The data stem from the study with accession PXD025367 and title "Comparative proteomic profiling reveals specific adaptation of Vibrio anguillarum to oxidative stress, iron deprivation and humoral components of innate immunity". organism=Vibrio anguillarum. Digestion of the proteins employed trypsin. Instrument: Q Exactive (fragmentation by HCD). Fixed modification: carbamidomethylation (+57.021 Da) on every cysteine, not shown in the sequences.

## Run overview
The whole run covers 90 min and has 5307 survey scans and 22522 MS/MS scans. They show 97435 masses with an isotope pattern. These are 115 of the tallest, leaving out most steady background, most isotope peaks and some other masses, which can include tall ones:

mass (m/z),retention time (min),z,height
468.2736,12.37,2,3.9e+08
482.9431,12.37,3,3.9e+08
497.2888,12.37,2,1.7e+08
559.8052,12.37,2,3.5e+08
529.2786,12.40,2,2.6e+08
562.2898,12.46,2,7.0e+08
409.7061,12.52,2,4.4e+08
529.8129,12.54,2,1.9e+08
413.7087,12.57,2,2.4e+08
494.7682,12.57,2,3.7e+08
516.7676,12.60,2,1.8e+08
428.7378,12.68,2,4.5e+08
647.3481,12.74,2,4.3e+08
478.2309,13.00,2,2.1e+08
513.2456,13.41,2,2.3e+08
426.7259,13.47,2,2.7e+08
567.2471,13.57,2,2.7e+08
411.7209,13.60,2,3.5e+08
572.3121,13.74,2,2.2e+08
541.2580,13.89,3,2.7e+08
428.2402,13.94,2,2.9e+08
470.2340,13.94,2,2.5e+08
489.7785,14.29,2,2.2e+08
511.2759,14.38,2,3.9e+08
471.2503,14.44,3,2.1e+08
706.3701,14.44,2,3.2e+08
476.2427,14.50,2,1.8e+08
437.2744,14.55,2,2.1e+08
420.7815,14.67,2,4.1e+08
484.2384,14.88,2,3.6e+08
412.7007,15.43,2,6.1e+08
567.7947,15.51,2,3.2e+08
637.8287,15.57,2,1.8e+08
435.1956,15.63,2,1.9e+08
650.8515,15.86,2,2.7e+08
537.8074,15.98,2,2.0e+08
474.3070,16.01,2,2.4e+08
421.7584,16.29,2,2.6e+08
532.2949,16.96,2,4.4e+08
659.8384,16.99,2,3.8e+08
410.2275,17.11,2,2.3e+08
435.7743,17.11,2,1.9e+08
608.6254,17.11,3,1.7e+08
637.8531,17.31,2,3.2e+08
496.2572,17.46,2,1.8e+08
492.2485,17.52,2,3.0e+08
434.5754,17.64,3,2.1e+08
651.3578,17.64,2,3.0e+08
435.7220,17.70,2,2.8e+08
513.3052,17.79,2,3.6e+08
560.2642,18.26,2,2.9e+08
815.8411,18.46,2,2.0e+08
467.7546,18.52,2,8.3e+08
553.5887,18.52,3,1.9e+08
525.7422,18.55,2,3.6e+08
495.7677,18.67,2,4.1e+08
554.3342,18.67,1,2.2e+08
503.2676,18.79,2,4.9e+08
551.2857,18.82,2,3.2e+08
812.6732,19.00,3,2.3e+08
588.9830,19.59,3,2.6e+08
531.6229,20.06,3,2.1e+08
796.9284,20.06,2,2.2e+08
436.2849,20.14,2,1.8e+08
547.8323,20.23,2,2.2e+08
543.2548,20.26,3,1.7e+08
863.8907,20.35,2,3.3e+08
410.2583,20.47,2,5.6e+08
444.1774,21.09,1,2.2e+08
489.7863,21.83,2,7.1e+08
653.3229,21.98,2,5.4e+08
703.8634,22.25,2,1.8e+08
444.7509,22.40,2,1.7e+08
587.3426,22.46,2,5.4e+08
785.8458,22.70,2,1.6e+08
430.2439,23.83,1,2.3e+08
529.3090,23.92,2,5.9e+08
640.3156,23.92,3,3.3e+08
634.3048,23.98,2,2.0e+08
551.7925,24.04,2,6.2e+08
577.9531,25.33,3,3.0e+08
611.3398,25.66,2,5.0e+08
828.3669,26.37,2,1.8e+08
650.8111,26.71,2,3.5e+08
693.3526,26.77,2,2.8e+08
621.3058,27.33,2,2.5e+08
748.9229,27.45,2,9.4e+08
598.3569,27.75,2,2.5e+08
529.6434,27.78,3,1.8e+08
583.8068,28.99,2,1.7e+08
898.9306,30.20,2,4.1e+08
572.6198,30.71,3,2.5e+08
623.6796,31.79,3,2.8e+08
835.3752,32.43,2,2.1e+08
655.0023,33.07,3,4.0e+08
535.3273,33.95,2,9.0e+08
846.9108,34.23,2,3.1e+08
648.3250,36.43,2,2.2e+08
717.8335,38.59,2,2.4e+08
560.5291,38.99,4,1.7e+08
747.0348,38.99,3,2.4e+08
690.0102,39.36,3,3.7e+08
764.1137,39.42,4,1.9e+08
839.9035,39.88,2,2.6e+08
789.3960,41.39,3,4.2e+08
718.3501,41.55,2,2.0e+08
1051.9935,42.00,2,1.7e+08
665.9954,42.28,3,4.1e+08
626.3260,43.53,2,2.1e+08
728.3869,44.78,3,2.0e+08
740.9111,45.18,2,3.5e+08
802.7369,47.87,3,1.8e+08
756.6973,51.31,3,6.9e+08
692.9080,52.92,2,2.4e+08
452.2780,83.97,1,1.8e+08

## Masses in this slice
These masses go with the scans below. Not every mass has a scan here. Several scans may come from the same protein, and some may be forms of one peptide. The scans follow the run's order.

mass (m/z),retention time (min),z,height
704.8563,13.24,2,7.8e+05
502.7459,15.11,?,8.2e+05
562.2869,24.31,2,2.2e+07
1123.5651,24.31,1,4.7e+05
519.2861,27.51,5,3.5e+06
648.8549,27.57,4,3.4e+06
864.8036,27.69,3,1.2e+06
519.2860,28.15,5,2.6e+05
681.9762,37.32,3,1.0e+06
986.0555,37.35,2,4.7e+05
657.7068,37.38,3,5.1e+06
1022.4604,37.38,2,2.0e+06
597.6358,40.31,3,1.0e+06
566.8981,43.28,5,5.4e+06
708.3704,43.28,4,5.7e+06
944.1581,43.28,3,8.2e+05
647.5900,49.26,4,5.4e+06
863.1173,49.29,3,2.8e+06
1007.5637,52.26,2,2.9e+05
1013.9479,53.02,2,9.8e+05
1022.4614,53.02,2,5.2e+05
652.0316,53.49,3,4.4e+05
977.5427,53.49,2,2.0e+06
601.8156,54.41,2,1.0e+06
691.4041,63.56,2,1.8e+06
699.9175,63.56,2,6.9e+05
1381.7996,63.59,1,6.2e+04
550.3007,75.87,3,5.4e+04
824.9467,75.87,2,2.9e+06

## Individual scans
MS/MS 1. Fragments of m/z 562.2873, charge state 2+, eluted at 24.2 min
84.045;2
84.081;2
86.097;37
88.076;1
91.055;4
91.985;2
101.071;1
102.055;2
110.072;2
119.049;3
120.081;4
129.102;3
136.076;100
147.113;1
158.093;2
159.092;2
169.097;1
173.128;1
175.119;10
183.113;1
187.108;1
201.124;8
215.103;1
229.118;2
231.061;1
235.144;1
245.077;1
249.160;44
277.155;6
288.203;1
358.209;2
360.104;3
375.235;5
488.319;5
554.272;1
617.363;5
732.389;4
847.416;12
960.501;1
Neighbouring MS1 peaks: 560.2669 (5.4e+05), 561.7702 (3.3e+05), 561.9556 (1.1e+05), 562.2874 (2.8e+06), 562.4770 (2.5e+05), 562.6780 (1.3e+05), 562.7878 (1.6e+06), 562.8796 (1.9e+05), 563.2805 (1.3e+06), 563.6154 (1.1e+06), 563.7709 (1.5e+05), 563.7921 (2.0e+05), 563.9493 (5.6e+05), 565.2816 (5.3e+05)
Fragment annotation:
136.08 → Y immonium
249.16 → a(2)
86.10 → L/I immonium
847.42 → y(7)
175.12 → y(1)
201.12 → internal-IS
277.16 → b(2)
617.36 → y(5)
488.32 → y(4)
375.24 → y(3)
732.39 → y(6)
360.10 → internal-DDE
229.12 → internal-LD
158.09 → y(1)-NH3
358.21 → y(3)-NH3
84.05 → E-H2O immonium
102.06 → E immonium
960.50 → y(8)
231.06 → internal-DD
183.11 → internal-IS-H2O
173.13 → internal-IS-CO
288.20 → y(2)
245.08 → internal-DE
Putative IDs:
1. YLDDEISLR, 99%
Source protein: DegT/DnrJ/EryC1/StrS family aminotransferase (orf41x4, O31015)

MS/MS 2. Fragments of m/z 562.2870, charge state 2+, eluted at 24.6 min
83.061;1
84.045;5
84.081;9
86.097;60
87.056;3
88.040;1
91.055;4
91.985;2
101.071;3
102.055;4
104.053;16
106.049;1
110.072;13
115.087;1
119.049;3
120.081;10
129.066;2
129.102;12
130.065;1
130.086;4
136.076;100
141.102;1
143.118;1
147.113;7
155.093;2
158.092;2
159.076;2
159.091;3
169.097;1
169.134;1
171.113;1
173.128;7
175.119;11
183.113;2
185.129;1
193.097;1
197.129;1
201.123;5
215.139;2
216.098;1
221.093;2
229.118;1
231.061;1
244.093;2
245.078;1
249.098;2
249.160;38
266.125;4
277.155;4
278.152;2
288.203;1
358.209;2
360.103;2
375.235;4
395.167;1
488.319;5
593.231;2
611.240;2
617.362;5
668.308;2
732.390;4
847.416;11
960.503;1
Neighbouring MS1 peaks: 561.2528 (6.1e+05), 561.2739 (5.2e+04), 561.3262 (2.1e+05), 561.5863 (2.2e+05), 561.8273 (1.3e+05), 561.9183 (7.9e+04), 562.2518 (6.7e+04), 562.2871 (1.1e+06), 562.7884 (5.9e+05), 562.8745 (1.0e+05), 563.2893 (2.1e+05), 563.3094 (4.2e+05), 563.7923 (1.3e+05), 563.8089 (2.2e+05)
The same precursor as scan 1 and at about the same time. The peaks in common include that scan's y(1), y(2), y(3), y(4), y(5), y(6), y(7) and y(8).
Fragment annotation:
136.08 → Y immonium
86.10 → L/I immonium
249.16 → a(2)
847.42 → y(7)
175.12 → y(1)
173.13 → internal-IS-CO
84.05 → E-H2O immonium
488.32 → y(4)
617.36 → y(5)
201.12 → internal-IS
277.16 → b(2)
375.24 → y(3)
732.39 → y(6)
102.06 → E immonium
158.09 → y(1)-NH3
360.10 → internal-DDE
183.11 → internal-IS-H2O
358.21 → y(3)-NH3
960.50 → y(8)
229.12 → internal-LD
245.08 → internal-DE
231.06 → internal-DD
288.20 → y(2)
88.04 → D immonium
Putative IDs:
1. YLDDEISLR, 99%
Source protein: DegT/DnrJ/EryC1/StrS family aminotransferase (orf41x4, O31015)

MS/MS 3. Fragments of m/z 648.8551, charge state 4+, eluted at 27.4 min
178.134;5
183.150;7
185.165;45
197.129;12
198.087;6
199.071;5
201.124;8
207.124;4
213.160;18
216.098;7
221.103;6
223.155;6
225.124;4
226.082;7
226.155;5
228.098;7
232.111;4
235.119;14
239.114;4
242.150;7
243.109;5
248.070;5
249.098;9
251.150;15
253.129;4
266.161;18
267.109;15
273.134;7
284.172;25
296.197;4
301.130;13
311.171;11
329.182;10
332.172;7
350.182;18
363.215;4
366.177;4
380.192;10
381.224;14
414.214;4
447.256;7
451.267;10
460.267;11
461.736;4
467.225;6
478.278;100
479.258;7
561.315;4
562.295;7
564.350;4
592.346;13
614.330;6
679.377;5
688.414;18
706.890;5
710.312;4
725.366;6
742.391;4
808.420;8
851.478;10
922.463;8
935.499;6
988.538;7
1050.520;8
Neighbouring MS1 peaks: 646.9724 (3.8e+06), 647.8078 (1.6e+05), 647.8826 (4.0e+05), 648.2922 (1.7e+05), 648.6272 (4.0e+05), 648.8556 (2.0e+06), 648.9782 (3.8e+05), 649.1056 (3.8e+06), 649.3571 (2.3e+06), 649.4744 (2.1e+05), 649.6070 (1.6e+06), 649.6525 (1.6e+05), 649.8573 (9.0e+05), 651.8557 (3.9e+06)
Fragment annotation:
478.28 → y(4)
185.17 → a(2)
284.17 → y(2)
688.41 → y(6)
266.16 → y(2)-H2O
213.16 → b(2)
267.11 → internal-EH
251.15 → internal-HL
235.12 → internal-PH
381.22 → y(3)
301.13 → internal-HY
592.35 → b(5)
311.17 → internal-IQS-H2O
460.27 → y(4)-H2O
851.48 → y(7)
329.18 → internal-IQS
380.19 → internal-EHL
451.27 → a(4)
249.10 → internal-EH-H2O
808.42 → b(7)
201.12 → internal-LS
922.46 → b(8)
1050.52 → b(9)
273.13 → internal-HY-CO
332.17 → internal-PPH
242.15 → internal-QI
988.54 → y(8)
216.10 → internal-QS
479.26 → b(4)
198.09 → internal-QS-H2O
223.16 → internal-HL-CO
467.23 → internal-EHLS
706.89 → y(12)-NH3^2
243.11 → internal-NQ
679.38 → b(6)
564.35 → a(5)
461.74 → b(8)^2
366.18 → internal-VEH
363.22 → y(3)-H2O
207.12 → internal-PH-CO
414.21 → internal-IHY
239.11 → internal-EH-CO
Putative IDs:
1. LVEHLSENQIQSLIHYPIPPHK, 99%
Source protein: DegT/DnrJ/EryC1/StrS family aminotransferase (orf41x4, O31015)

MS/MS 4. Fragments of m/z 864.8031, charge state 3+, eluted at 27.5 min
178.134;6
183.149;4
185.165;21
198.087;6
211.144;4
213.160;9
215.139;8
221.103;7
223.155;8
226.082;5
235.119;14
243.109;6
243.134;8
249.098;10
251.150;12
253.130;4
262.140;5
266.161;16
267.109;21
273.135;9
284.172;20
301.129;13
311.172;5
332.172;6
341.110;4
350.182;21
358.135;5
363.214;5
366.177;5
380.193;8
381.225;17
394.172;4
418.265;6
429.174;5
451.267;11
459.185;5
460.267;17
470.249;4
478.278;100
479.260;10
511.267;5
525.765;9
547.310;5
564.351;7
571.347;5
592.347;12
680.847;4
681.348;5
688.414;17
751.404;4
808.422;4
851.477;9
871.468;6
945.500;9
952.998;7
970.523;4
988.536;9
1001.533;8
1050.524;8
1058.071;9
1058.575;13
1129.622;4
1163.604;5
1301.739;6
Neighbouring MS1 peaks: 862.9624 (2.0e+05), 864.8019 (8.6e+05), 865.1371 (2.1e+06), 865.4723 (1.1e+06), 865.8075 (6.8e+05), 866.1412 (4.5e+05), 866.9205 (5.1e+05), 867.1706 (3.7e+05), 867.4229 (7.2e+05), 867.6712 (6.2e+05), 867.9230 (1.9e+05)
The same neutral mass as scan 3, in a different charge state and at about the same time. Shared peaks include that scan's b(7), b(9), y(2), y(3), y(4), y(6), y(7) and y(8).
Fragment annotation:
478.28 → y(4)
185.17 → a(2)
267.11 → internal-EH
284.17 → y(2)
460.27 → y(4)-H2O
381.23 → y(3)
688.41 → y(6)
266.16 → y(2)-H2O
235.12 → internal-PH
1058.58 → b(18)^2 M+1
301.13 → internal-HY
592.35 → b(5)
251.15 → internal-HL
451.27 → a(4)
479.26 → b(4)
249.10 → internal-EH-H2O
213.16 → b(2)
988.54 → y(8)
851.48 → y(7)
525.77 → b(9)^2
1058.07 → b(18)^2
273.14 → internal-HY-CO
1050.52 → b(9)
223.16 → internal-HL-CO
1001.53 → b(17)^2
380.19 → internal-EHL
953.00 → b(16)^2
564.35 → a(5)
871.47 → b(15)^2
243.11 → internal-NQ
332.17 → internal-PPH
1301.74 → y(11)
459.19 → internal-SENQ
366.18 → internal-VEH
1163.60 → b(10)
681.35 → b(12)-H2O^2 M+1
363.21 → y(3)-H2O
511.27 → internal-IHYP
183.15 → internal-PI-CO
211.14 → internal-PI
808.42 → b(7)
680.85 → b(12)-H2O^2
Putative IDs:
1. LVEHLSENQIQSLIHYPIPPHK, 99%
Source protein: DegT/DnrJ/EryC1/StrS family aminotransferase (orf41x4, O31015)

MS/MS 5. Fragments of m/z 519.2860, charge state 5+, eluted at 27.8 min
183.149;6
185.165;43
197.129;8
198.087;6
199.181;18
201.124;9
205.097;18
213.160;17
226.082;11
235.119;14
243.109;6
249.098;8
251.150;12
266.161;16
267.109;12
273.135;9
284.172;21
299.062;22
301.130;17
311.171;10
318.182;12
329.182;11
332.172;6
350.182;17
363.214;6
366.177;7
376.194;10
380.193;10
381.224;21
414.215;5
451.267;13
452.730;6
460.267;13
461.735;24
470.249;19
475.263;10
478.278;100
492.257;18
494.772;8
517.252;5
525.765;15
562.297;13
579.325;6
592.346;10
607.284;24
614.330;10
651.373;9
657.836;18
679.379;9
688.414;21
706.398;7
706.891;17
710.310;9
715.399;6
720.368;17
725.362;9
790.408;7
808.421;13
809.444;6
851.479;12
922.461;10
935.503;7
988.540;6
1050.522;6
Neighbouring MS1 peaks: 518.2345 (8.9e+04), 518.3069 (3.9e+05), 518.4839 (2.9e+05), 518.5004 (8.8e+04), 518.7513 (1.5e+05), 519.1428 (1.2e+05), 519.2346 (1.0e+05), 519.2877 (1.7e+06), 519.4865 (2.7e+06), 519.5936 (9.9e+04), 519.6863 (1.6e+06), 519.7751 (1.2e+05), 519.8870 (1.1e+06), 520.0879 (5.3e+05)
Same neutral mass as scan 3, in a different charge state and at about the same time. Shared peaks include scan 3's b(8)^2, b(9), y(2), y(3), y(4), y(6), y(7) and y(8).
Fragment annotation:
478.28 → y(4)
185.17 → a(2)
461.74 → b(8)^2
381.22 → y(3)
284.17 → y(2)
688.41 → y(6)
213.16 → b(2)
706.89 → y(12)-NH3^2
301.13 → internal-HY
266.16 → y(2)-H2O
525.77 → b(9)^2
235.12 → internal-PH
460.27 → y(4)-H2O
451.27 → internal-SLIH
808.42 → b(7)
251.15 → internal-HL
851.48 → y(7)
267.11 → internal-EH
329.18 → internal-IQS
592.35 → b(5)
922.46 → b(8)
380.19 → internal-EHL
311.17 → internal-IQS-H2O
201.12 → internal-LS
651.37 → y(11)^2
679.38 → b(6)
273.14 → internal-HY-CO
249.10 → internal-EH-H2O
494.77 → y(8)^2
366.18 → internal-VEH
706.40 → y(12)-H2O^2
790.41 → b(7)-H2O
1050.52 → b(9)
332.17 → internal-PPH
988.54 → y(8)
452.73 → b(8)-H2O^2
363.21 → y(3)-H2O
715.40 → y(12)^2
243.11 → internal-NQ
517.25 → b(9)-NH3^2
414.22 → internal-IHY
Putative IDs:
1. LVEHLSENQIQSLIHYPIPPHK, 99%
Source protein: DegT/DnrJ/EryC1/StrS family aminotransferase (orf41x4, O31015)

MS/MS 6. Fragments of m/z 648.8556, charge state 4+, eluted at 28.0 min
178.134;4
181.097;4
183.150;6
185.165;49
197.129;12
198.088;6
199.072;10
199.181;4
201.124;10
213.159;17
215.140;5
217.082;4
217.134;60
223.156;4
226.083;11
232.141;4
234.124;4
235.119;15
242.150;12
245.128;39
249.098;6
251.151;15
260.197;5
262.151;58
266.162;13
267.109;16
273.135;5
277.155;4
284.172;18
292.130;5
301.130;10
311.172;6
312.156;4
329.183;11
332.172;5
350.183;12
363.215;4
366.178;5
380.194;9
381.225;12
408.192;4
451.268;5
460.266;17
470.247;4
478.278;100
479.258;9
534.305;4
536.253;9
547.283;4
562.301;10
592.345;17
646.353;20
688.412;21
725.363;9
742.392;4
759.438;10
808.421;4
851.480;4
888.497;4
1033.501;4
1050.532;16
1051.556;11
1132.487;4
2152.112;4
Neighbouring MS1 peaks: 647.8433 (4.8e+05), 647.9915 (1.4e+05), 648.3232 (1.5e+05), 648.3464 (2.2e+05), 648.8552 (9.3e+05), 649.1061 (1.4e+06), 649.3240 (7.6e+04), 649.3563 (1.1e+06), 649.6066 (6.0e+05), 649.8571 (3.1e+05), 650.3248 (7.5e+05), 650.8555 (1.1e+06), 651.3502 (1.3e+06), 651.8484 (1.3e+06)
The same neutral mass as scan 5, in a different charge state and at about the same time. Shared peaks include that scan's b(5), b(7), b(9), y(2), y(3), y(4), y(6) and y(7).
Fragment annotation:
478.28 → y(4)
185.17 → a(2)
688.41 → y(6)
284.17 → y(2)
592.35 → b(5)
213.16 → b(2)
460.27 → y(4)-H2O
1050.53 → b(9)
266.16 → y(2)-H2O
381.23 → y(3)
329.18 → internal-IQS
380.19 → internal-EHL
479.26 → b(4)
311.17 → internal-IQS-H2O
451.27 → a(4)
366.18 → internal-VEH
332.17 → internal-PPH
808.42 → b(7)
1033.50 → b(9)-NH3
363.22 → y(3)-H2O
851.48 → y(7)
Putative IDs:
1. LVEHLSENQIQSLIHYPIPPHK, 90%
Source protein: DegT/DnrJ/EryC1/StrS family aminotransferase (orf41x4, O31015)

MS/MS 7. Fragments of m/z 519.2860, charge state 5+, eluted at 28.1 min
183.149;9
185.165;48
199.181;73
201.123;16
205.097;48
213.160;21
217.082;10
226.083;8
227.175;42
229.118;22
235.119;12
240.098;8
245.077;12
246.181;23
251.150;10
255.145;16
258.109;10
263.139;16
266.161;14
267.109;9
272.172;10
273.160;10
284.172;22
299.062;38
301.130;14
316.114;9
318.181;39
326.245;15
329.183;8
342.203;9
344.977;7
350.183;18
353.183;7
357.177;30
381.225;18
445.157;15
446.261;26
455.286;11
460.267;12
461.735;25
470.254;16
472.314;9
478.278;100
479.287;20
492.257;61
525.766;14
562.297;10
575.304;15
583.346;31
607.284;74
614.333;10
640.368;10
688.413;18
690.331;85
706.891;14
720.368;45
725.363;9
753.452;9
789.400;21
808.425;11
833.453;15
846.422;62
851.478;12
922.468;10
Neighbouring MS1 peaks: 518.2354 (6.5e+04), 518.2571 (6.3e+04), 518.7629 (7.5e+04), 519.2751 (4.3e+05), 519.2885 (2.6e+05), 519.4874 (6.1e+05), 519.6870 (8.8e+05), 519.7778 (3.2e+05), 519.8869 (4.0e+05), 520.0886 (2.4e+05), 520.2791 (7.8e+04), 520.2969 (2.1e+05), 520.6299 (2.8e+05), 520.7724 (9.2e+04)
Same precursor as scan 5 and at about the same time. The peaks in common include scan 5's b(8), b(8)^2, b(9)^2, y(2), y(3), y(4), y(6) and y(7).
Fragment annotation:
478.28 → y(4)
185.17 → a(2)
461.74 → b(8)^2
284.17 → y(2)
213.16 → b(2)
381.23 → y(3)
688.41 → y(6)
266.16 → y(2)-H2O
706.89 → y(12)-NH3^2
525.77 → b(9)^2
460.27 → y(4)-H2O
851.48 → y(7)
808.43 → b(7)
922.47 → b(8)
342.20 → b(3)
329.18 → internal-IQS
Putative IDs:
1. LVEHLSENQIQSLIHYPIPPHK, 90%
Source protein: DegT/DnrJ/EryC1/StrS family aminotransferase (orf41x4, O31015)

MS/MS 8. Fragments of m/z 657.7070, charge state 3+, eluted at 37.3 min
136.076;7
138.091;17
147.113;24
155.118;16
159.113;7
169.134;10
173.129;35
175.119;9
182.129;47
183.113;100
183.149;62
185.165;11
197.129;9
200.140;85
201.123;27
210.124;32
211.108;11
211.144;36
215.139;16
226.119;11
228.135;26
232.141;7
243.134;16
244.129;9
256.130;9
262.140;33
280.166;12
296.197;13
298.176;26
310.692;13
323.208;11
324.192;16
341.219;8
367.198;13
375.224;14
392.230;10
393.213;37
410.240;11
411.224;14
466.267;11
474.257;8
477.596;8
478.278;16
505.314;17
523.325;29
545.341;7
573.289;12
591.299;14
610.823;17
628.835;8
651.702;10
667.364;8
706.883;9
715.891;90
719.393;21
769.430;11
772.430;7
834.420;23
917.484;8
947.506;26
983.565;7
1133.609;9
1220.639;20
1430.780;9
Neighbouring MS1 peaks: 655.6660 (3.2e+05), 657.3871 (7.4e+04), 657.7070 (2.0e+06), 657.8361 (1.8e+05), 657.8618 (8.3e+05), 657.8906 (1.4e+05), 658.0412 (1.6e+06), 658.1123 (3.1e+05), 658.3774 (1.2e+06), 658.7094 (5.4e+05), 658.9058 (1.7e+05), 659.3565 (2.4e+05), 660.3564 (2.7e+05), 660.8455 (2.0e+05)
Fragment annotation:
183.11 → internal-LS-H2O
715.89 → y(13)^2
200.14 → a(2)
183.15 → internal-LP-CO
211.14 → internal-LP
173.13 → internal-LS-CO
262.14 → y(2)
210.12 → b(2)-H2O
523.33 → b(5)-H2O
201.12 → internal-LS
228.14 → b(2)
298.18 → internal-SLP
947.51 → y(8)
147.11 → y(1)
834.42 → y(7)
719.39 → y(6)
1220.64 → y(11)
610.82 → y(11)^2
324.19 → b(3)-NH3
243.13 → internal-EI
215.14 → internal-EI-CO
375.22 → y(3)
591.30 → y(5)
411.22 → b(4)-NH3
573.29 → y(5)-H2O
280.17 → internal-SLP-H2O
323.21 → b(3)-H2O
211.11 → b(2)-NH3
410.24 → b(4)-H2O
651.70 → precursor-H2O^3
706.88 → y(13)-H2O^2
1133.61 → y(10)
1430.78 → y(13)
244.13 → y(2)-H2O
667.36 → y(12)^2
341.22 → b(3)
474.26 → y(8)^2
772.43 → y(14)^2
Putative IDs:
1. QVLSLPLSSVLDKSEIDK, 99%
Source protein: DegT/DnrJ/EryC1/StrS family aminotransferase (orf41x4, O31015)

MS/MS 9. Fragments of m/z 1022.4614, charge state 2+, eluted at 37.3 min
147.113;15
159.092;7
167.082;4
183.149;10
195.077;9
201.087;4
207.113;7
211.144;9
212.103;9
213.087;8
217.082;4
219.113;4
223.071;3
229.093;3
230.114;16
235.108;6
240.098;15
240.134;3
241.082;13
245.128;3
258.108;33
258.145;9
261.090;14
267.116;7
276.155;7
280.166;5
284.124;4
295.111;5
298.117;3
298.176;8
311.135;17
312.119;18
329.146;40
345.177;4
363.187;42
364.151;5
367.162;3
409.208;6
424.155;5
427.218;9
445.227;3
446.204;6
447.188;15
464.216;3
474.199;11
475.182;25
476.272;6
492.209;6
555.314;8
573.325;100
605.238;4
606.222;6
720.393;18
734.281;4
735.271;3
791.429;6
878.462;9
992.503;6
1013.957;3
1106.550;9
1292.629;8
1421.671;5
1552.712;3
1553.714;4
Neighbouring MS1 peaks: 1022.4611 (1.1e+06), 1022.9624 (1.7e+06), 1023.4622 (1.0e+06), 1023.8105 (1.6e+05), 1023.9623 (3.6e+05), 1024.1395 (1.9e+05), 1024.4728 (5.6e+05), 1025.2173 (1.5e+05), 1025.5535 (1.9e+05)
Fragment annotation:
573.33 → y(5)
363.19 → y(3)
329.15 → b(3)
258.11 → b(2)
475.18 → b(4)-NH3
720.39 → y(6)
312.12 → b(3)-NH3
311.14 → b(3)-H2O
230.11 → a(2)
240.10 → b(2)-H2O
147.11 → y(1)
261.09 → internal-ME
241.08 → b(2)-NH3
474.20 → b(4)-H2O
183.15 → internal-PL-CO
211.14 → internal-PL
258.15 → y(2)-H2O
1106.55 → y(10)
878.46 → y(8)
427.22 → internal-PLSE
298.18 → internal-PLS
555.31 → y(5)-H2O
1292.63 → y(11)
267.12 → internal-YM-CO
207.11 → internal-AY-CO
159.09 → W immonium
276.16 → y(2)
235.11 → internal-AY
606.22 → b(5)-NH3
476.27 → y(4)
791.43 → y(7)
992.50 → y(9)
492.21 → b(4)
424.16 → internal-YME
364.15 → internal-EAY
295.11 → internal-YM
1421.67 → y(12)
280.17 → internal-PLS-H2O
345.18 → y(3)-H2O
734.28 → b(6)-H2O
1553.71 → y(13) M+1
201.09 → internal-EA
217.08 → internal-SE
605.24 → b(5)-H2O
219.11 → internal-AF
229.09 → internal-NN
1552.71 → y(13)
245.13 → internal-FP
464.22 → a(4)
735.27 → b(6)-NH3
Putative IDs:
1. QEAYMEWNNSAFPLSEK, 99%
Source protein: DegT/DnrJ/EryC1/StrS family aminotransferase (orf41x4, O31015)

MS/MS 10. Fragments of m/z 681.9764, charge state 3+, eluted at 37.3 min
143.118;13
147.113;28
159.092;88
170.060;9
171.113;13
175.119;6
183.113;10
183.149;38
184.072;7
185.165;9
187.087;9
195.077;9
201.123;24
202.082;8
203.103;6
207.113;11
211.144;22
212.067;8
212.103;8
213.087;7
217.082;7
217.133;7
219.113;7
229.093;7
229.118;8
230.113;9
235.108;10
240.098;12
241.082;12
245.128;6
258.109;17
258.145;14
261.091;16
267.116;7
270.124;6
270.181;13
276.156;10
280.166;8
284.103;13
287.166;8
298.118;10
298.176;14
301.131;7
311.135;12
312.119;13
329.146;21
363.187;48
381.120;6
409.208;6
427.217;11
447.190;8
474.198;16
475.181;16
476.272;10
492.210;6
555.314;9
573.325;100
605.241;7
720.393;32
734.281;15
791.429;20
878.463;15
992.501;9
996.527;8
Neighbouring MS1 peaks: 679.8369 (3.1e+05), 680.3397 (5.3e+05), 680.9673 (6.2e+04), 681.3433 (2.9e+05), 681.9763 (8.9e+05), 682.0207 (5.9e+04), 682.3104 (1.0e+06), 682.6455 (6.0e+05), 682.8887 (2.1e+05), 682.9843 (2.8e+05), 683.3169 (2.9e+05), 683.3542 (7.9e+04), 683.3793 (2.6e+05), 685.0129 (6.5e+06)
The same neutral mass as scan 9, in a different charge state and at about the same time. The peaks in common include scan 9's y(2), y(3), y(4), y(5), y(6), y(7), y(8) and y(9).
Fragment annotation:
573.33 → y(5)
159.09 → W immonium
363.19 → y(3)
183.15 → internal-PL-CO
720.39 → y(6)
147.11 → y(1)
201.12 → internal-LS
211.14 → internal-PL
329.15 → b(3)
791.43 → y(7)
258.11 → b(2)
475.18 → b(4)-NH3
261.09 → internal-ME
474.20 → b(4)-H2O
878.46 → y(8)
734.28 → b(6)-H2O
298.18 → internal-PLS
258.15 → y(2)-H2O
312.12 → b(3)-NH3
240.10 → b(2)-H2O
311.14 → b(3)-H2O
241.08 → b(2)-NH3
427.22 → internal-PLSE
207.11 → internal-AY-CO
276.16 → y(2)
476.27 → y(4)
183.11 → internal-LS-H2O
235.11 → internal-AY
555.31 → y(5)-H2O
992.50 → y(9)
230.11 → a(2)
287.17 → y(5)^2
280.17 → internal-PLS-H2O
202.08 → internal-NS
301.13 → internal-WN
219.11 → internal-AF
229.09 → internal-NN
217.08 → internal-SE
217.13 → internal-FP-CO
184.07 → internal-NS-H2O
605.24 → b(5)-H2O
492.21 → b(4)
245.13 → internal-FP
Putative IDs:
1. QEAYMEWNNSAFPLSEK, 99%
Source protein: DegT/DnrJ/EryC1/StrS family aminotransferase (orf41x4, O31015)

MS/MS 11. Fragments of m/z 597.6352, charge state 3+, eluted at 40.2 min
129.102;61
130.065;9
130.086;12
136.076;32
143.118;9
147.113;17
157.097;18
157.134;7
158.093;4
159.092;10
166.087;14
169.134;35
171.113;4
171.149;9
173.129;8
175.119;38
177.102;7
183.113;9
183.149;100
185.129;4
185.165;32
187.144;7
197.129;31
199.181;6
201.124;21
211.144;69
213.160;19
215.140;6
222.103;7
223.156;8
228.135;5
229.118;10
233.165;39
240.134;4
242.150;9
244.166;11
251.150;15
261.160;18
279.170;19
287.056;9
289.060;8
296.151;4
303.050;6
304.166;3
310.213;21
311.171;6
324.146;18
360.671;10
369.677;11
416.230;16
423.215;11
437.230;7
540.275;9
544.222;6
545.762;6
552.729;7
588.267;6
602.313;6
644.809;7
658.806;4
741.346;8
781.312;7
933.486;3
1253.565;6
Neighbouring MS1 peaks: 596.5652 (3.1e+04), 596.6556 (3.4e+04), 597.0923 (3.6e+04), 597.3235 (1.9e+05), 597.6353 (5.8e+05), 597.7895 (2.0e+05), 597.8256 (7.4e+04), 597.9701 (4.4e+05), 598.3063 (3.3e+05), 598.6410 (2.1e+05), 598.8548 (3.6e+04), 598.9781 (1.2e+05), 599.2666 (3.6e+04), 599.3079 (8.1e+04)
Fragment annotation:
169.13 → a(2)
197.13 → b(2)
310.21 → b(3)
279.17 → y(2)
261.16 → y(2)-H2O
416.23 → y(3)
166.09 → y(1)
159.09 → W immonium
741.35 → y(12)^2
1253.57 → y(10)
602.31 → y(4)
545.76 → b(10)^2
Putative IDs:
1. VPLVEDDNAHVWHLF, 99%
Source protein: DegT/DnrJ/EryC1/StrS family aminotransferase (orf41x4, O31015)

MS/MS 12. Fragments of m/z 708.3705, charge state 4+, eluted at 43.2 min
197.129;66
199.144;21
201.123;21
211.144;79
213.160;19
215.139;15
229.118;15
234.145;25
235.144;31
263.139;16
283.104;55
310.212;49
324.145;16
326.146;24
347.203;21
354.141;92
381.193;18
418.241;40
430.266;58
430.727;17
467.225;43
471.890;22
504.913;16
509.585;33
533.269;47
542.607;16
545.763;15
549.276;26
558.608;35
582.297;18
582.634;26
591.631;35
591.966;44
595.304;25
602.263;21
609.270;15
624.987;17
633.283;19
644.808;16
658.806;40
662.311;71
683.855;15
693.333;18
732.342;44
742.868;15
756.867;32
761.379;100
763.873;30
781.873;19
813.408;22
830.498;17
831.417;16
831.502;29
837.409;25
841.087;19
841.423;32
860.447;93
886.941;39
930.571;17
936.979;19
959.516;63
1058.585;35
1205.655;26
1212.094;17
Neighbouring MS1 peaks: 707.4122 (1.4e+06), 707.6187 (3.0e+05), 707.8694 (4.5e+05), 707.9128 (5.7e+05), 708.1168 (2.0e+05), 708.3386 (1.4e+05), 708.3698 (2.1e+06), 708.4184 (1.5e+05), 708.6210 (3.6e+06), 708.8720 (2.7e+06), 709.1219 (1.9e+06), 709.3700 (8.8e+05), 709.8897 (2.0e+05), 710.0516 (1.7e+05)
Compared with scan 11, this peptide measures about 1039.57 Da heavier. Recurring here: that scan's b(2), b(3) and b(10)^2. Moved by the same mass: that scan's y(1) to 1205.66 (y(10) here).
Fragment annotation:
761.38 → y(6)
860.45 → y(7)
211.14 → internal-PL
662.31 → y(5)
197.13 → b(2)
959.52 → y(8)
310.21 → b(3)
533.27 → y(4)
591.97 → b(15)^3 M+1
418.24 → y(3)
886.94 → b(15)^2
591.63 → b(15)^3
1058.59 → y(9)
841.42 → y(21)^3 M+1
756.87 → b(13)^2
1205.66 → y(10)
813.41 → b(14)^2
199.14 → internal-VV
201.12 → internal-VE-CO
841.09 → y(21)^3
213.16 → internal-LV
381.19 → y(6)^2
430.73 → y(7)^2
542.61 → b(14)^3
324.15 → internal-WH
504.91 → b(13)^3
545.76 → b(10)^2
229.12 → internal-VE
Putative IDs:
1. VPLVEDDNAHVWHLFVVVVEDRDK, 99%
Source protein: DegT/DnrJ/EryC1/StrS family aminotransferase (orf41x4, O31015)

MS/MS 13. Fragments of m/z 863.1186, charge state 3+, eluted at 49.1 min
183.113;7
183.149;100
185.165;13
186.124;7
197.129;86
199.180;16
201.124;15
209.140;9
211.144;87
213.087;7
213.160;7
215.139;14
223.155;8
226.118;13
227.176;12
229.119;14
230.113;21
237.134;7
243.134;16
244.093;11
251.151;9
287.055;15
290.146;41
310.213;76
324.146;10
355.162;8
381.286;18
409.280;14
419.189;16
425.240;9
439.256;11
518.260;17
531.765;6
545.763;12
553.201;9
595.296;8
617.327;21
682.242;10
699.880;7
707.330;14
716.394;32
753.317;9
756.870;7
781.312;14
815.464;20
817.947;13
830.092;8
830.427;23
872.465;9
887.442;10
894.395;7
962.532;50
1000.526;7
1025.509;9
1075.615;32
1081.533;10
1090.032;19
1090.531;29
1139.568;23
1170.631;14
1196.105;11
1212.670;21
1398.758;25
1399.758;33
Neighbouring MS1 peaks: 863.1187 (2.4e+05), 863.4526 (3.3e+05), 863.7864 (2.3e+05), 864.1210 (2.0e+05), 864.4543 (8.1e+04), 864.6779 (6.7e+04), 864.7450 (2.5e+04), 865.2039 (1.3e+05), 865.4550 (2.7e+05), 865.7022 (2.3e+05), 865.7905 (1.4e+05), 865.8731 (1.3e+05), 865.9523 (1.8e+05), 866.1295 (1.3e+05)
Compared with scan 12, the neutral mass is about 243.12 Da lighter. Shared peaks include scan 12's b(2), b(3), b(10)^2 and b(13)^2. Moved by the same mass: scan 12's y(4) to 290.15 (y(2) here), y(5) to 419.19 (y(3) here), y(6) to 518.26 (y(4) here), y(7) to 617.33 (y(5) here), y(8) to 716.39 (y(6) here).
Fragment annotation:
183.15 → internal-PL-CO
211.14 → internal-PL
197.13 → b(2)
310.21 → b(3)
962.53 → y(8)
290.15 → y(2)
1399.76 → y(11) M+1
716.39 → y(6)
1075.62 → y(9)
1090.53 → y(18)^2 M+1
1398.76 → y(11)
830.43 → y(21)^3 M+1
1139.57 → y(19)^2
617.33 → y(5)
1212.67 → y(10)
815.46 → y(7)
1090.03 → y(18)^2
381.29 → a(4)
518.26 → y(4)
419.19 → y(3)
201.12 → internal-VE-CO
229.12 → internal-VE
409.28 → b(4)
817.95 → y(13)^2
185.17 → internal-LV-CO
545.76 → b(10)^2
1196.11 → y(20)^2
439.26 → internal-PLVE
324.15 → internal-WH
1081.53 → y(18)-NH3^2
251.15 → internal-HL
1025.51 → y(17)^2
209.14 → internal-HV-CO
830.09 → y(21)^3
223.16 → internal-HL-CO
595.30 → b(11)^2
699.88 → y(11)^2
213.16 → internal-LV
756.87 → b(13)^2
237.13 → internal-HV
Putative IDs:
1. VPLVEDDNAHVWHLFVVVVEDR, 99%
Source protein: DegT/DnrJ/EryC1/StrS family aminotransferase (orf41x4, O31015)

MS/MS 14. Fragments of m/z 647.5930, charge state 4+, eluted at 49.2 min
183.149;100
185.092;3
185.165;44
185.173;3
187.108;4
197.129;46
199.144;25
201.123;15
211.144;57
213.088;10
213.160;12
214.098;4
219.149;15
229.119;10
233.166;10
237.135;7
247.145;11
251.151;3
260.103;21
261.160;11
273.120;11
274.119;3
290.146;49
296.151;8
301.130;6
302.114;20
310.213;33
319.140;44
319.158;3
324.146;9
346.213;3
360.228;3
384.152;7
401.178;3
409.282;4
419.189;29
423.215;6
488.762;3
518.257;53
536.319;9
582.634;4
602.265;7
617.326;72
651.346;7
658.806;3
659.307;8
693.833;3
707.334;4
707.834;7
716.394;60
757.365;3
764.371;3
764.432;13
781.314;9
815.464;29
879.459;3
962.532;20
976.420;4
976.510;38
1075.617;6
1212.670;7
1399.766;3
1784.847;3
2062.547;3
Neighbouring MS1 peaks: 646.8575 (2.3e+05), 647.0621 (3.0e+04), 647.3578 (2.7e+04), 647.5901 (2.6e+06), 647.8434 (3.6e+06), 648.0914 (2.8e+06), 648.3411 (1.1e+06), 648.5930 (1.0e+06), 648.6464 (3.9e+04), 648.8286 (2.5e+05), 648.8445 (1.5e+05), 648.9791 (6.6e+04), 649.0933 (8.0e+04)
Same neutral mass as scan 13, in a different charge state and at about the same time. Recurring here: that scan's y(3), y(4), y(5), y(6), y(7), y(8), y(9) and y(10).
Fragment annotation:
183.15 → internal-PL-CO
617.33 → y(5)
716.39 → y(6)
211.14 → internal-PL
518.26 → y(4)
290.15 → y(2)
197.13 → b(2)
185.17 → internal-LV-CO
310.21 → b(3)
419.19 → y(3)
815.46 → y(7)
199.14 → internal-VV
962.53 → y(8)
201.12 → internal-VE-CO
219.15 → internal-FV-CO
213.16 → internal-LV
273.12 → y(2)-NH3
247.15 → internal-FV
261.16 → internal-LF
233.17 → internal-LF-CO
229.12 → internal-VE
324.15 → internal-WH
296.15 → internal-WH-CO
1212.67 → y(10)
237.14 → internal-HV
423.22 → internal-HVW
1075.62 → y(9)
409.28 → b(4)
360.23 → internal-LFV
346.21 → internal-FVV
401.18 → y(3)-H2O
251.15 → internal-HL
Putative IDs:
1. VPLVEDDNAHVWHLFVVVVEDR, 99%
Source protein: DegT/DnrJ/EryC1/StrS family aminotransferase (orf41x4, O31015)
Another precursor seems to contribute: NGFPDLDTLFR (2+, m/z 647.83): b(3) 319.14, y(4) 536.32, y(5) 651.35, y(6) 764.43, y(7) 879.46, y(8) 976.51

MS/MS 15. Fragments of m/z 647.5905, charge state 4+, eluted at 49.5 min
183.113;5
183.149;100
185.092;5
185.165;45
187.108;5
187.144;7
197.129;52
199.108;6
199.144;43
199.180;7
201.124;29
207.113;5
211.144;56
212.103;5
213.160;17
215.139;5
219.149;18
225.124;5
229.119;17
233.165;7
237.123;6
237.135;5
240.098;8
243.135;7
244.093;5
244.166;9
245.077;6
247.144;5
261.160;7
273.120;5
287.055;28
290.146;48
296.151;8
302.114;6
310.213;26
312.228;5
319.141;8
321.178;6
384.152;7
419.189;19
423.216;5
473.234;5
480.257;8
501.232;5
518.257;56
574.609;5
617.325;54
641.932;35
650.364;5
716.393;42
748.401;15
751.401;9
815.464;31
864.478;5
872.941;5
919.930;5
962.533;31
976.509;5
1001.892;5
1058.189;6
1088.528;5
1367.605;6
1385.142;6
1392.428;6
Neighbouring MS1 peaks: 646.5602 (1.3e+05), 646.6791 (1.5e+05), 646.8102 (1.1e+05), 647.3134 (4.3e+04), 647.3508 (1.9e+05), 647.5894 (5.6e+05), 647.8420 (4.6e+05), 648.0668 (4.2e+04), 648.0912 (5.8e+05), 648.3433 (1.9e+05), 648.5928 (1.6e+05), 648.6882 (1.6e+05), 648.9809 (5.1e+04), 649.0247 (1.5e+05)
The same neutral mass as scan 13, in a different charge state and at about the same time. Recurring here: that scan's b(3), y(2), y(3), y(4), y(5), y(6), y(7) and y(8).
Fragment annotation:
518.26 → y(4)
617.33 → y(5)
197.13 → b(2)
290.15 → y(2)
716.39 → y(6)
815.46 → y(7)
962.53 → y(8)
310.21 → b(3)
419.19 → y(3)
423.22 → internal-HVW
273.12 → y(2)-NH3
501.23 → y(4)-NH3
Putative IDs:
1. VPLVEDDNAHVWHLFVVVVEDR, 90%
Source protein: DegT/DnrJ/EryC1/StrS family aminotransferase (orf41x4, O31015)

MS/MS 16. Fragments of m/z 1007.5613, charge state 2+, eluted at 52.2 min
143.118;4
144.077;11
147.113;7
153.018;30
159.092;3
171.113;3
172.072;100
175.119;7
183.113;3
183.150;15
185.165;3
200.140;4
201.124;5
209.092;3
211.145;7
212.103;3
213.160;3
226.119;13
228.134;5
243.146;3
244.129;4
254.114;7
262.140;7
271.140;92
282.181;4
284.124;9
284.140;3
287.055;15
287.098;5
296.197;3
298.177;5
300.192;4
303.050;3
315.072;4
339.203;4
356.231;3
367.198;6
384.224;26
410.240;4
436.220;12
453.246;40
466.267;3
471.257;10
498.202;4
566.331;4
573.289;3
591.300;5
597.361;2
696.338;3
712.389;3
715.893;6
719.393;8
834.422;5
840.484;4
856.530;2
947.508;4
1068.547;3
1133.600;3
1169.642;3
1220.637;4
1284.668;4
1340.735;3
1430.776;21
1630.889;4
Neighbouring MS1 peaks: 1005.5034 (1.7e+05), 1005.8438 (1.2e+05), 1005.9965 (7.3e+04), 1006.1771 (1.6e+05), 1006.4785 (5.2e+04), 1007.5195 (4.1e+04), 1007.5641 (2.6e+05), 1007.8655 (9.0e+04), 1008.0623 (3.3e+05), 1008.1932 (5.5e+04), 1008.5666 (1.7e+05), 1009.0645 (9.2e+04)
Relative to scan 8, the neutral mass is about 43.01 Da heavier. The peaks in common include that scan's y(5), y(6), y(7), y(8), y(10), y(11), y(13) and y(13)^2. Moved by the same mass: scan 8's b(2) to 271.14, b(3) to 384.22.
Fragment annotation:
172.07 → b(1)
271.14 → b(2)
453.25 → b(4)-H2O
384.22 → b(3)
1430.78 → y(13)
183.15 → internal-LP-CO
144.08 → a(1)
471.26 → b(4)
719.39 → y(6)
147.11 → y(1)
211.15 → internal-LP
262.14 → y(2)
254.11 → b(2)-NH3
367.20 → b(3)-NH3
715.89 → y(13)^2
201.12 → internal-LS
591.30 → y(5)
298.18 → internal-SLP
834.42 → y(7)
300.19 → internal-VLS
566.33 → b(5)-H2O
282.18 → internal-VLS-H2O
1630.89 → y(15)
947.51 → y(8)
244.13 → y(2)-H2O
1220.64 → y(11)
183.11 → internal-LS-H2O
213.16 → internal-VL
185.17 → internal-VL-CO
573.29 → y(5)-H2O
1133.60 → y(10)
243.15 → a(2)
356.23 → a(3)
597.36 → internal-PLSSVL
Putative IDs:
1. [+43.0058]-QVLSLPLSSVLDKSEIDK, 90%
Source protein: DegT/DnrJ/EryC1/StrS family aminotransferase (orf41x4, O31015)

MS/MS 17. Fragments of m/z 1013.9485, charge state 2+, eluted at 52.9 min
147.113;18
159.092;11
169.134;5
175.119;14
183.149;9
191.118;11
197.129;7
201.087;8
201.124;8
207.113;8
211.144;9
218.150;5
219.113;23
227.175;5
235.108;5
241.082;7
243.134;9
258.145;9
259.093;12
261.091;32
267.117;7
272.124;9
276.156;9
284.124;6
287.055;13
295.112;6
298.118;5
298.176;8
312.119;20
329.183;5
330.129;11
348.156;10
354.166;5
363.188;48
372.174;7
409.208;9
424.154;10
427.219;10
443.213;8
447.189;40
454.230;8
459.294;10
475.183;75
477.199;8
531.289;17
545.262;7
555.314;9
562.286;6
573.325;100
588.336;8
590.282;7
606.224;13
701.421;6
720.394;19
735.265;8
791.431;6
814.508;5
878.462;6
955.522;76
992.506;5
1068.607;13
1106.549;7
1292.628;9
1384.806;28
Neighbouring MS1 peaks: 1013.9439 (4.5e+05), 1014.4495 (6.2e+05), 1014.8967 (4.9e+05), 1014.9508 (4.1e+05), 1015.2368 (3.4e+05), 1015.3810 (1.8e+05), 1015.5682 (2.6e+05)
Against scan 10, this peptide measures about 17.02 Da lighter. Recurring here: scan 10's y(1), y(2), y(3), y(5), y(6), y(7), y(8) and y(9). Moved by the same mass: that scan's b(2) to 241.08, b(3) to 312.12, b(4) to 475.18.
Fragment annotation:
573.33 → y(5)
475.18 → b(4)
363.19 → y(3)
447.19 → a(4)
261.09 → internal-ME
219.11 → internal-AF
312.12 → b(3)
720.39 → y(6)
147.11 → y(1)
606.22 → b(5)
159.09 → W immonium
191.12 → internal-AF-CO
424.15 → internal-YME
427.22 → internal-PLSE
183.15 → internal-PL-CO
276.16 → y(2)
211.14 → internal-PL
555.31 → y(5)-H2O
258.15 → y(2)-H2O
1292.63 → y(11)
201.09 → internal-EA
735.27 → b(6)
207.11 → internal-AY-CO
298.18 → internal-PLS
201.12 → internal-LS
545.26 → y(10)-NH3^2
241.08 → b(2)
267.12 → internal-YM-CO
1106.55 → y(10)
878.46 → y(8)
791.43 → y(7)
284.12 → a(3)
295.11 → internal-YM
992.51 → y(9)
235.11 → internal-AY
Putative IDs:
1. [-17.0265]-QEAYMEWNNSAFPLSEK, 99%
Source protein: DegT/DnrJ/EryC1/StrS family aminotransferase (orf41x4, O31015)

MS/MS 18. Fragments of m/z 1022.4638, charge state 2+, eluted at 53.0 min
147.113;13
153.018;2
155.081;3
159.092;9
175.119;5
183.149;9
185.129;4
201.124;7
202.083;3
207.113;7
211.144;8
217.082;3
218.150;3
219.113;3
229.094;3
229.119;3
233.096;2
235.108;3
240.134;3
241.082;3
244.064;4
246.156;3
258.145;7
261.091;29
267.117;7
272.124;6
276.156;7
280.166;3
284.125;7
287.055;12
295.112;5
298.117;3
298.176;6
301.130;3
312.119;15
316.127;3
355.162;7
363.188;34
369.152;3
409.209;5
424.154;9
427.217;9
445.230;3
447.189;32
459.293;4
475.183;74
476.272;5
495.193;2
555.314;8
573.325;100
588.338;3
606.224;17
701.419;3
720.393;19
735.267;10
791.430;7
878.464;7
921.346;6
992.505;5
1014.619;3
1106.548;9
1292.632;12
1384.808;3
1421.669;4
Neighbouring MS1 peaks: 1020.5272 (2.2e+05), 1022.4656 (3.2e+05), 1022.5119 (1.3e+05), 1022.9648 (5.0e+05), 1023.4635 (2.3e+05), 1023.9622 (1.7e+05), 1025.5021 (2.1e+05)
Same precursor as scan 9, but 16 min later. Shared peaks include that scan's y(5), y(6), y(7), y(8), y(9), y(10), y(11) and y(12).
Fragment annotation:
573.33 → y(5)
475.18 → b(4)-NH3
363.19 → y(3)
261.09 → internal-ME
720.39 → y(6)
606.22 → b(5)-NH3
312.12 → b(3)-NH3
147.11 → y(1)
1292.63 → y(11)
735.27 → b(6)-NH3
159.09 → W immonium
424.15 → internal-YME
427.22 → internal-PLSE
1106.55 → y(10)
183.15 → internal-PL-CO
555.31 → y(5)-H2O
211.14 → internal-PL
276.16 → y(2)
267.12 → internal-YM-CO
201.12 → internal-LS
207.11 → internal-AY-CO
791.43 → y(7)
258.15 → y(2)-H2O
878.46 → y(8)
298.18 → internal-PLS
921.35 → b(7)-NH3
476.27 → y(4)
295.11 → internal-YM
992.51 → y(9)
1421.67 → y(12)
298.12 → internal-EW-H2O
219.11 → internal-AF
301.13 → internal-WN
217.08 → internal-SE
280.17 → internal-PLS-H2O
235.11 → internal-AY
229.09 → internal-NN
316.13 → internal-EW
202.08 → internal-NS
241.08 → b(2)-NH3
233.10 → internal-ME-CO
495.19 → internal-EAYM
Putative IDs:
1. QEAYMEWNNSAFPLSEK, 99%
Source protein: DegT/DnrJ/EryC1/StrS family aminotransferase (orf41x4, O31015)

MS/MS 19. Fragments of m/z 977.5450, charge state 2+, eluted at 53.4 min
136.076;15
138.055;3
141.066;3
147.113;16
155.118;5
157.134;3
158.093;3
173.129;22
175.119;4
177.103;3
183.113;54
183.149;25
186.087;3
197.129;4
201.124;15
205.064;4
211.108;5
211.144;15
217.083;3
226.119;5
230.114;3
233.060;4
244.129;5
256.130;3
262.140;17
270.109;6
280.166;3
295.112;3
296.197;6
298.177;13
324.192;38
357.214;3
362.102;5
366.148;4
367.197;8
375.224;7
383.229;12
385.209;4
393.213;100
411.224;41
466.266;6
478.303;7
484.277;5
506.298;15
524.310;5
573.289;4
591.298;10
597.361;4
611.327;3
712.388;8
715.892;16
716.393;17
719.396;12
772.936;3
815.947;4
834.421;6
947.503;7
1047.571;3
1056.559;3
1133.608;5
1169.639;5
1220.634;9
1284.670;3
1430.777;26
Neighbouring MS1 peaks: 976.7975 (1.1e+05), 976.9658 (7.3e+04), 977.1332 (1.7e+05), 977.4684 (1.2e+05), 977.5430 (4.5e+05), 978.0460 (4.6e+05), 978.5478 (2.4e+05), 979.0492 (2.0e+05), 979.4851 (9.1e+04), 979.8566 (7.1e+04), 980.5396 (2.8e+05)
Compared with scan 8, this peptide measures about 17.02 Da lighter. The peaks in common include that scan's y(5), y(6), y(7), y(8), y(10), y(11), y(13) and y(13)^2. Moved by the same mass: scan 8's b(2) to 211.11, b(3) to 324.19.
Fragment annotation:
393.21 → b(4)-H2O
183.11 → a(2)
411.22 → b(4)
324.19 → b(3)
1430.78 → y(13)
183.15 → internal-LP-CO
173.13 → internal-LS-CO
262.14 → y(2)
716.39 → y(13)^2 M+1
715.89 → y(13)^2
147.11 → y(1)
506.30 → b(5)-H2O
211.14 → internal-LP
201.12 → internal-LS
298.18 → internal-SLP
719.40 → y(6)
383.23 → a(4)
591.30 → y(5)
1220.63 → y(11)
947.50 → y(8)
375.22 → y(3)
296.20 → a(3)
834.42 → y(7)
244.13 → y(2)-H2O
524.31 → b(5)
211.11 → b(2)
1133.61 → y(10)
484.28 → internal-PLSSV
385.21 → internal-PLSS
573.29 → y(5)-H2O
597.36 → internal-PLSSVL
815.95 → y(15)^2
280.17 → internal-SLP-H2O
357.21 → y(3)-H2O
217.08 → internal-SE
Putative IDs:
1. [-17.0265]-QVLSLPLSSVLDKSEIDK, 99%
Source protein: DegT/DnrJ/EryC1/StrS family aminotransferase (orf41x4, O31015)

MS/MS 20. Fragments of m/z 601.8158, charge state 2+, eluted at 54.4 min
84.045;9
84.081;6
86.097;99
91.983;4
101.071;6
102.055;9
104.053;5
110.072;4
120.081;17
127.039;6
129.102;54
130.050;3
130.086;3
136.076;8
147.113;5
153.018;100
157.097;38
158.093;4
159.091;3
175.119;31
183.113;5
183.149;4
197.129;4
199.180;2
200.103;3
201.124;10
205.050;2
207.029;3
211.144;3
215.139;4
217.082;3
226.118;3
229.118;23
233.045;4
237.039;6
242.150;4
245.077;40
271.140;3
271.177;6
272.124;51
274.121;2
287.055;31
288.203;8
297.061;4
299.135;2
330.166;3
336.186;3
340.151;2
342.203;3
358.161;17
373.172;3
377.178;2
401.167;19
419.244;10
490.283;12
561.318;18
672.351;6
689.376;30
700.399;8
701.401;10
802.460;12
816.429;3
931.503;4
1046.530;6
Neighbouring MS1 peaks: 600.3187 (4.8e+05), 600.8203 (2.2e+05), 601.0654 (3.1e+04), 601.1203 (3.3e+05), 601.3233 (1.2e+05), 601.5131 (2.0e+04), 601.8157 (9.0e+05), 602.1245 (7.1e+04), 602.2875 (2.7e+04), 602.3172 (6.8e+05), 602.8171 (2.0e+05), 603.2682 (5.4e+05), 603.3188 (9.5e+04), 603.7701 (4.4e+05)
Fragment annotation:
86.10 → L/I immonium
129.10 → a(1)
272.12 → b(2)
245.08 → internal-DE
157.10 → b(1)
175.12 → y(1)
689.38 → y(6)
401.17 → b(3)
561.32 → y(5)
358.16 → internal-DEI
802.46 → y(7)
490.28 → y(4)
419.24 → y(3)
102.06 → E immonium
84.05 → E-H2O immonium
288.20 → y(2)
101.07 → Q immonium
271.18 → y(2)-NH3
672.35 → y(6)-NH3
1046.53 → y(9)
104.05 → M immonium
158.09 → y(1)-NH3
931.50 → y(8)
242.15 → internal-IQ
373.17 → a(3)
271.14 → internal-QAA
217.08 → internal-DE-CO
200.10 → internal-QA
340.15 → internal-DEI-H2O
274.12 → internal-AAM
Putative IDs:
1. [+43.0058]-LDEIQAAMLR, 90%
Source protein: DegT/DnrJ/EryC1/StrS family aminotransferase (orf41x4, O31015)

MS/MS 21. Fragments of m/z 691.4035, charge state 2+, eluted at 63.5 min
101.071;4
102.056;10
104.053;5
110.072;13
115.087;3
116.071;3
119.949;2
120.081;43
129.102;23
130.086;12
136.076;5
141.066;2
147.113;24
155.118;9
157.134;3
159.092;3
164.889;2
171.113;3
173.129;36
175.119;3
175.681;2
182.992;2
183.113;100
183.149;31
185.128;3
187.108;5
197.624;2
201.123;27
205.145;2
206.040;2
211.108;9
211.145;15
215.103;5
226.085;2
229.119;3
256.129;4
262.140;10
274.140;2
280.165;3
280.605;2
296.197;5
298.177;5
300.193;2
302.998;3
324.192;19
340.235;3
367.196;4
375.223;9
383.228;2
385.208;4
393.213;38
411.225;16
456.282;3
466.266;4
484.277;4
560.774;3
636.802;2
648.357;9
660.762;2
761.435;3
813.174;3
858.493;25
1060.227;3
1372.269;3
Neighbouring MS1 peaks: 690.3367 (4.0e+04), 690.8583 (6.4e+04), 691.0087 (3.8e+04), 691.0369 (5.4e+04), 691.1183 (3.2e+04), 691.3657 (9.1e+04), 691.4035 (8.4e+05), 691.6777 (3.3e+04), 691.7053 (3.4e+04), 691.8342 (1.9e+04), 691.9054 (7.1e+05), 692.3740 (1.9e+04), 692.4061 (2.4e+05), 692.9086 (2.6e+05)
Relative to scan 19, this peptide measures about 572.28 Da lighter. Shared peaks include that scan's b(2), b(3), b(4), y(1), y(2) and y(3). Shifted by that mass: scan 19's y(11) to 648.36 (y(6) here), y(13) to 858.49 (y(8) here).
Fragment annotation:
183.11 → a(2)
393.21 → b(4)-H2O
173.13 → internal-LS-CO
183.15 → internal-LP-CO
201.12 → internal-LS
858.49 → y(8)
147.11 → y(1)
129.10 → y(1)-H2O
324.19 → b(3)
411.23 → b(4)
211.15 → internal-LP
130.09 → y(1)-NH3
262.14 → y(2)
211.11 → b(2)
375.22 → y(3)
648.36 → y(6)
298.18 → internal-SLP
187.11 → internal-SV
296.20 → a(3)
484.28 → internal-PLSSV
101.07 → Q immonium
256.13 → internal-SSV-H2O
385.21 → internal-PLSS
761.44 → y(7)
456.28 → y(4)-H2O
280.17 → internal-SLP-H2O
229.12 → internal-LD
383.23 → a(4)
300.19 → internal-VLS
274.14 → internal-SSV
Putative IDs:
1. [-17.0265]-QVLSLPLSSVLDK, 99%
Source protein: DegT/DnrJ/EryC1/StrS family aminotransferase (orf41x4, O31015)

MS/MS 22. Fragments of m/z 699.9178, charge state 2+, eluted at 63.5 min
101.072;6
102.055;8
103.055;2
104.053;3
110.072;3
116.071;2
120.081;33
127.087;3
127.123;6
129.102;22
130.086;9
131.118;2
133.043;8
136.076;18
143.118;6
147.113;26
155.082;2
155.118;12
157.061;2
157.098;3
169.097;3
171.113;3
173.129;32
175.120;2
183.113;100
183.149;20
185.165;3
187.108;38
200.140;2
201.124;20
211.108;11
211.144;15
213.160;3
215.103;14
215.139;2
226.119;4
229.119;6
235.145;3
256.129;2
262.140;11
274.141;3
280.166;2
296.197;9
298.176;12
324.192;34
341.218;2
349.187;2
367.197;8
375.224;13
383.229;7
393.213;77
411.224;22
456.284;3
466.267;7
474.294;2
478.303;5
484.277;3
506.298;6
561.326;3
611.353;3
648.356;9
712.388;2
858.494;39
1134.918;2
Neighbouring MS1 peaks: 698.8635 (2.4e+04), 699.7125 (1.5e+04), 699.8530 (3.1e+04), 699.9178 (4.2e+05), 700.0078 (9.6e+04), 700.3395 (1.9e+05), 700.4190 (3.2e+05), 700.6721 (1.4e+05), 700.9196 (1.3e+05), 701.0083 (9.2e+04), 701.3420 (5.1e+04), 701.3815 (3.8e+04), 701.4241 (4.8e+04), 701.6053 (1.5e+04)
Compared with scan 21, this peptide measures about 17.03 Da heavier. The peaks in common include scan 21's y(1), y(2), y(3), y(6) and y(8). Moved by the same mass: that scan's b(3) to 341.22.
Fragment annotation:
858.49 → y(8)
324.19 → b(3)-NH3
147.11 → y(1)
129.10 → y(1)-H2O
411.22 → b(4)-NH3
375.22 → y(3)
298.18 → internal-SLP
262.14 → y(2)
211.11 → b(2)-NH3
130.09 → y(1)-NH3
648.36 → y(6)
101.07 → a(1)
561.33 → y(5)
456.28 → y(4)-H2O
274.14 → internal-SSV
484.28 → internal-PLSSV
474.29 → y(4)
280.17 → internal-SLP-H2O
341.22 → b(3)
256.13 → internal-SSV-H2O
200.14 → a(2)
Putative IDs:
1. QVLSLPLSSVLDK, 99%
Source protein: DegT/DnrJ/EryC1/StrS family aminotransferase (orf41x4, O31015)

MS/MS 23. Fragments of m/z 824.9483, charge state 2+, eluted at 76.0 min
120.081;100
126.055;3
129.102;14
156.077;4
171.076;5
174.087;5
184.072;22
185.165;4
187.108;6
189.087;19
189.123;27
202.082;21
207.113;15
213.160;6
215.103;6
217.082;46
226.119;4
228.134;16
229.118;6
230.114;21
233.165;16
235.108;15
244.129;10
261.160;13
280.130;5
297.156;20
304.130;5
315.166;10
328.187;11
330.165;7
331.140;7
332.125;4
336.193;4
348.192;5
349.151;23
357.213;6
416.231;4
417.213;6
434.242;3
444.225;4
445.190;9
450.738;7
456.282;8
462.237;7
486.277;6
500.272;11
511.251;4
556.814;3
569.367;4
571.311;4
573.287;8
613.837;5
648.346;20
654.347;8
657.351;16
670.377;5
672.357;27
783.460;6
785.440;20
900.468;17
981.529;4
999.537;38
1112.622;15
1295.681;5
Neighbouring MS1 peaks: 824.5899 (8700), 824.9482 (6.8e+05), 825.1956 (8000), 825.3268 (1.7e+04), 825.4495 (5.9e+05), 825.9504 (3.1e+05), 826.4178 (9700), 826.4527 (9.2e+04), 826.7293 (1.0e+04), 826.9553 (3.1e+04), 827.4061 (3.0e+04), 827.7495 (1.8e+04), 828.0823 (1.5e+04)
Fragment annotation:
120.08 → F immonium
217.08 → b(2)
999.54 → b(9)
672.36 → b(6)
189.12 → y(2)
349.15 → internal-NSF
184.07 → internal-NS-H2O
202.08 → internal-NS
297.16 → internal-LNS-H2O
648.35 → b(12)-H2O^2
785.44 → b(7)
189.09 → a(2)
900.47 → b(8)
233.17 → internal-FL-CO
228.13 → internal-LN
657.35 → b(12)^2
1112.62 → b(10)
235.11 → internal-SF
207.11 → internal-SF-CO
261.16 → internal-FL
500.27 → b(9)^2
328.19 → internal-VID
244.13 → internal-DK
315.17 → internal-LNS
445.19 → b(4)
456.28 → internal-IDKV
573.29 → b(5)
654.35 → b(6)-H2O
462.24 → internal-LNSF
450.74 → b(8)^2
331.14 → internal-NSF-H2O
330.17 → b(3)
357.21 → internal-IDK
229.12 → internal-ID
215.10 → internal-DV
187.11 → internal-DV-CO
213.16 → internal-VI
1295.68 → b(12)-H2O
613.84 → b(11)^2
174.09 → internal-NS-CO
348.19 → internal-SFL
981.53 → b(9)-H2O
185.17 → internal-VI-CO
336.19 → y(3)
556.81 → b(10)^2
Putative IDs:
1. SEIDKVIDVLNSFLG, 99%
Source protein: DegT/DnrJ/EryC1/StrS family aminotransferase (orf41x4, O31015)

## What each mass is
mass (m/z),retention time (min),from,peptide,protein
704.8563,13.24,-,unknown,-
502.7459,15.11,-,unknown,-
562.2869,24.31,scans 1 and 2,YLDDEISLR,orf41x4
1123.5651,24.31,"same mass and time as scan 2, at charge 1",YLDDEISLR,orf41x4
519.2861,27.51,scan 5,LVEHLSENQIQSLIHYPIPPHK,orf41x4
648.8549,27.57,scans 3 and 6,LVEHLSENQIQSLIHYPIPPHK,orf41x4
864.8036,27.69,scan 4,LVEHLSENQIQSLIHYPIPPHK,orf41x4
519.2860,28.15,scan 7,LVEHLSENQIQSLIHYPIPPHK,orf41x4
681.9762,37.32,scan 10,QEAYMEWNNSAFPLSEK,orf41x4
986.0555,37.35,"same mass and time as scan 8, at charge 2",QVLSLPLSSVLDKSEIDK,orf41x4
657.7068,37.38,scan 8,QVLSLPLSSVLDKSEIDK,orf41x4
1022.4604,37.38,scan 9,QEAYMEWNNSAFPLSEK,orf41x4
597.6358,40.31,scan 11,VPLVEDDNAHVWHLF,orf41x4
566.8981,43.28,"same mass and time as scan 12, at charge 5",VPLVEDDNAHVWHLFVVVVEDRDK,orf41x4
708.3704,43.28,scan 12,VPLVEDDNAHVWHLFVVVVEDRDK,orf41x4
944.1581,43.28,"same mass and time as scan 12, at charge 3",VPLVEDDNAHVWHLFVVVVEDRDK,orf41x4
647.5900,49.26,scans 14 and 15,VPLVEDDNAHVWHLFVVVVEDR,orf41x4
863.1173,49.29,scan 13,VPLVEDDNAHVWHLFVVVVEDR,orf41x4
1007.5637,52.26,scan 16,[+43.0058]-QVLSLPLSSVLDKSEIDK,orf41x4
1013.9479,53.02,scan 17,[-17.0265]-QEAYMEWNNSAFPLSEK,orf41x4
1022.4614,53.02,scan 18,QEAYMEWNNSAFPLSEK,orf41x4
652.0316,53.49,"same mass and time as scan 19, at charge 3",[-17.0265]-QVLSLPLSSVLDKSEIDK,orf41x4
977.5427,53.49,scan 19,[-17.0265]-QVLSLPLSSVLDKSEIDK,orf41x4
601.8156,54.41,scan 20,[+43.0058]-LDEIQAAMLR,orf41x4
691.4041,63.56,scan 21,[-17.0265]-QVLSLPLSSVLDK,orf41x4
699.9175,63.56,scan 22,QVLSLPLSSVLDK,orf41x4
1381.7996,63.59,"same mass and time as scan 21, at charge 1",[-17.0265]-QVLSLPLSSVLDK,orf41x4
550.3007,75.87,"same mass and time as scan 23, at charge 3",SEIDKVIDVLNSFLG,orf41x4
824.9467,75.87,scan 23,SEIDKVIDVLNSFLG,orf41x4

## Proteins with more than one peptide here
- Scans 1, 2, 3, 4, 5, 6, 7, 8, 9, 10, 11, 12, 13, 14, 15, 16, 17, 18, 19, 20, 21, 22 and 23: 10 peptides of DegT/DnrJ/EryC1/StrS family aminotransferase (orf41x4, O31015). These scans cover residues 238-247, 252-260, 278-340 and 344-371 of its 371 residues.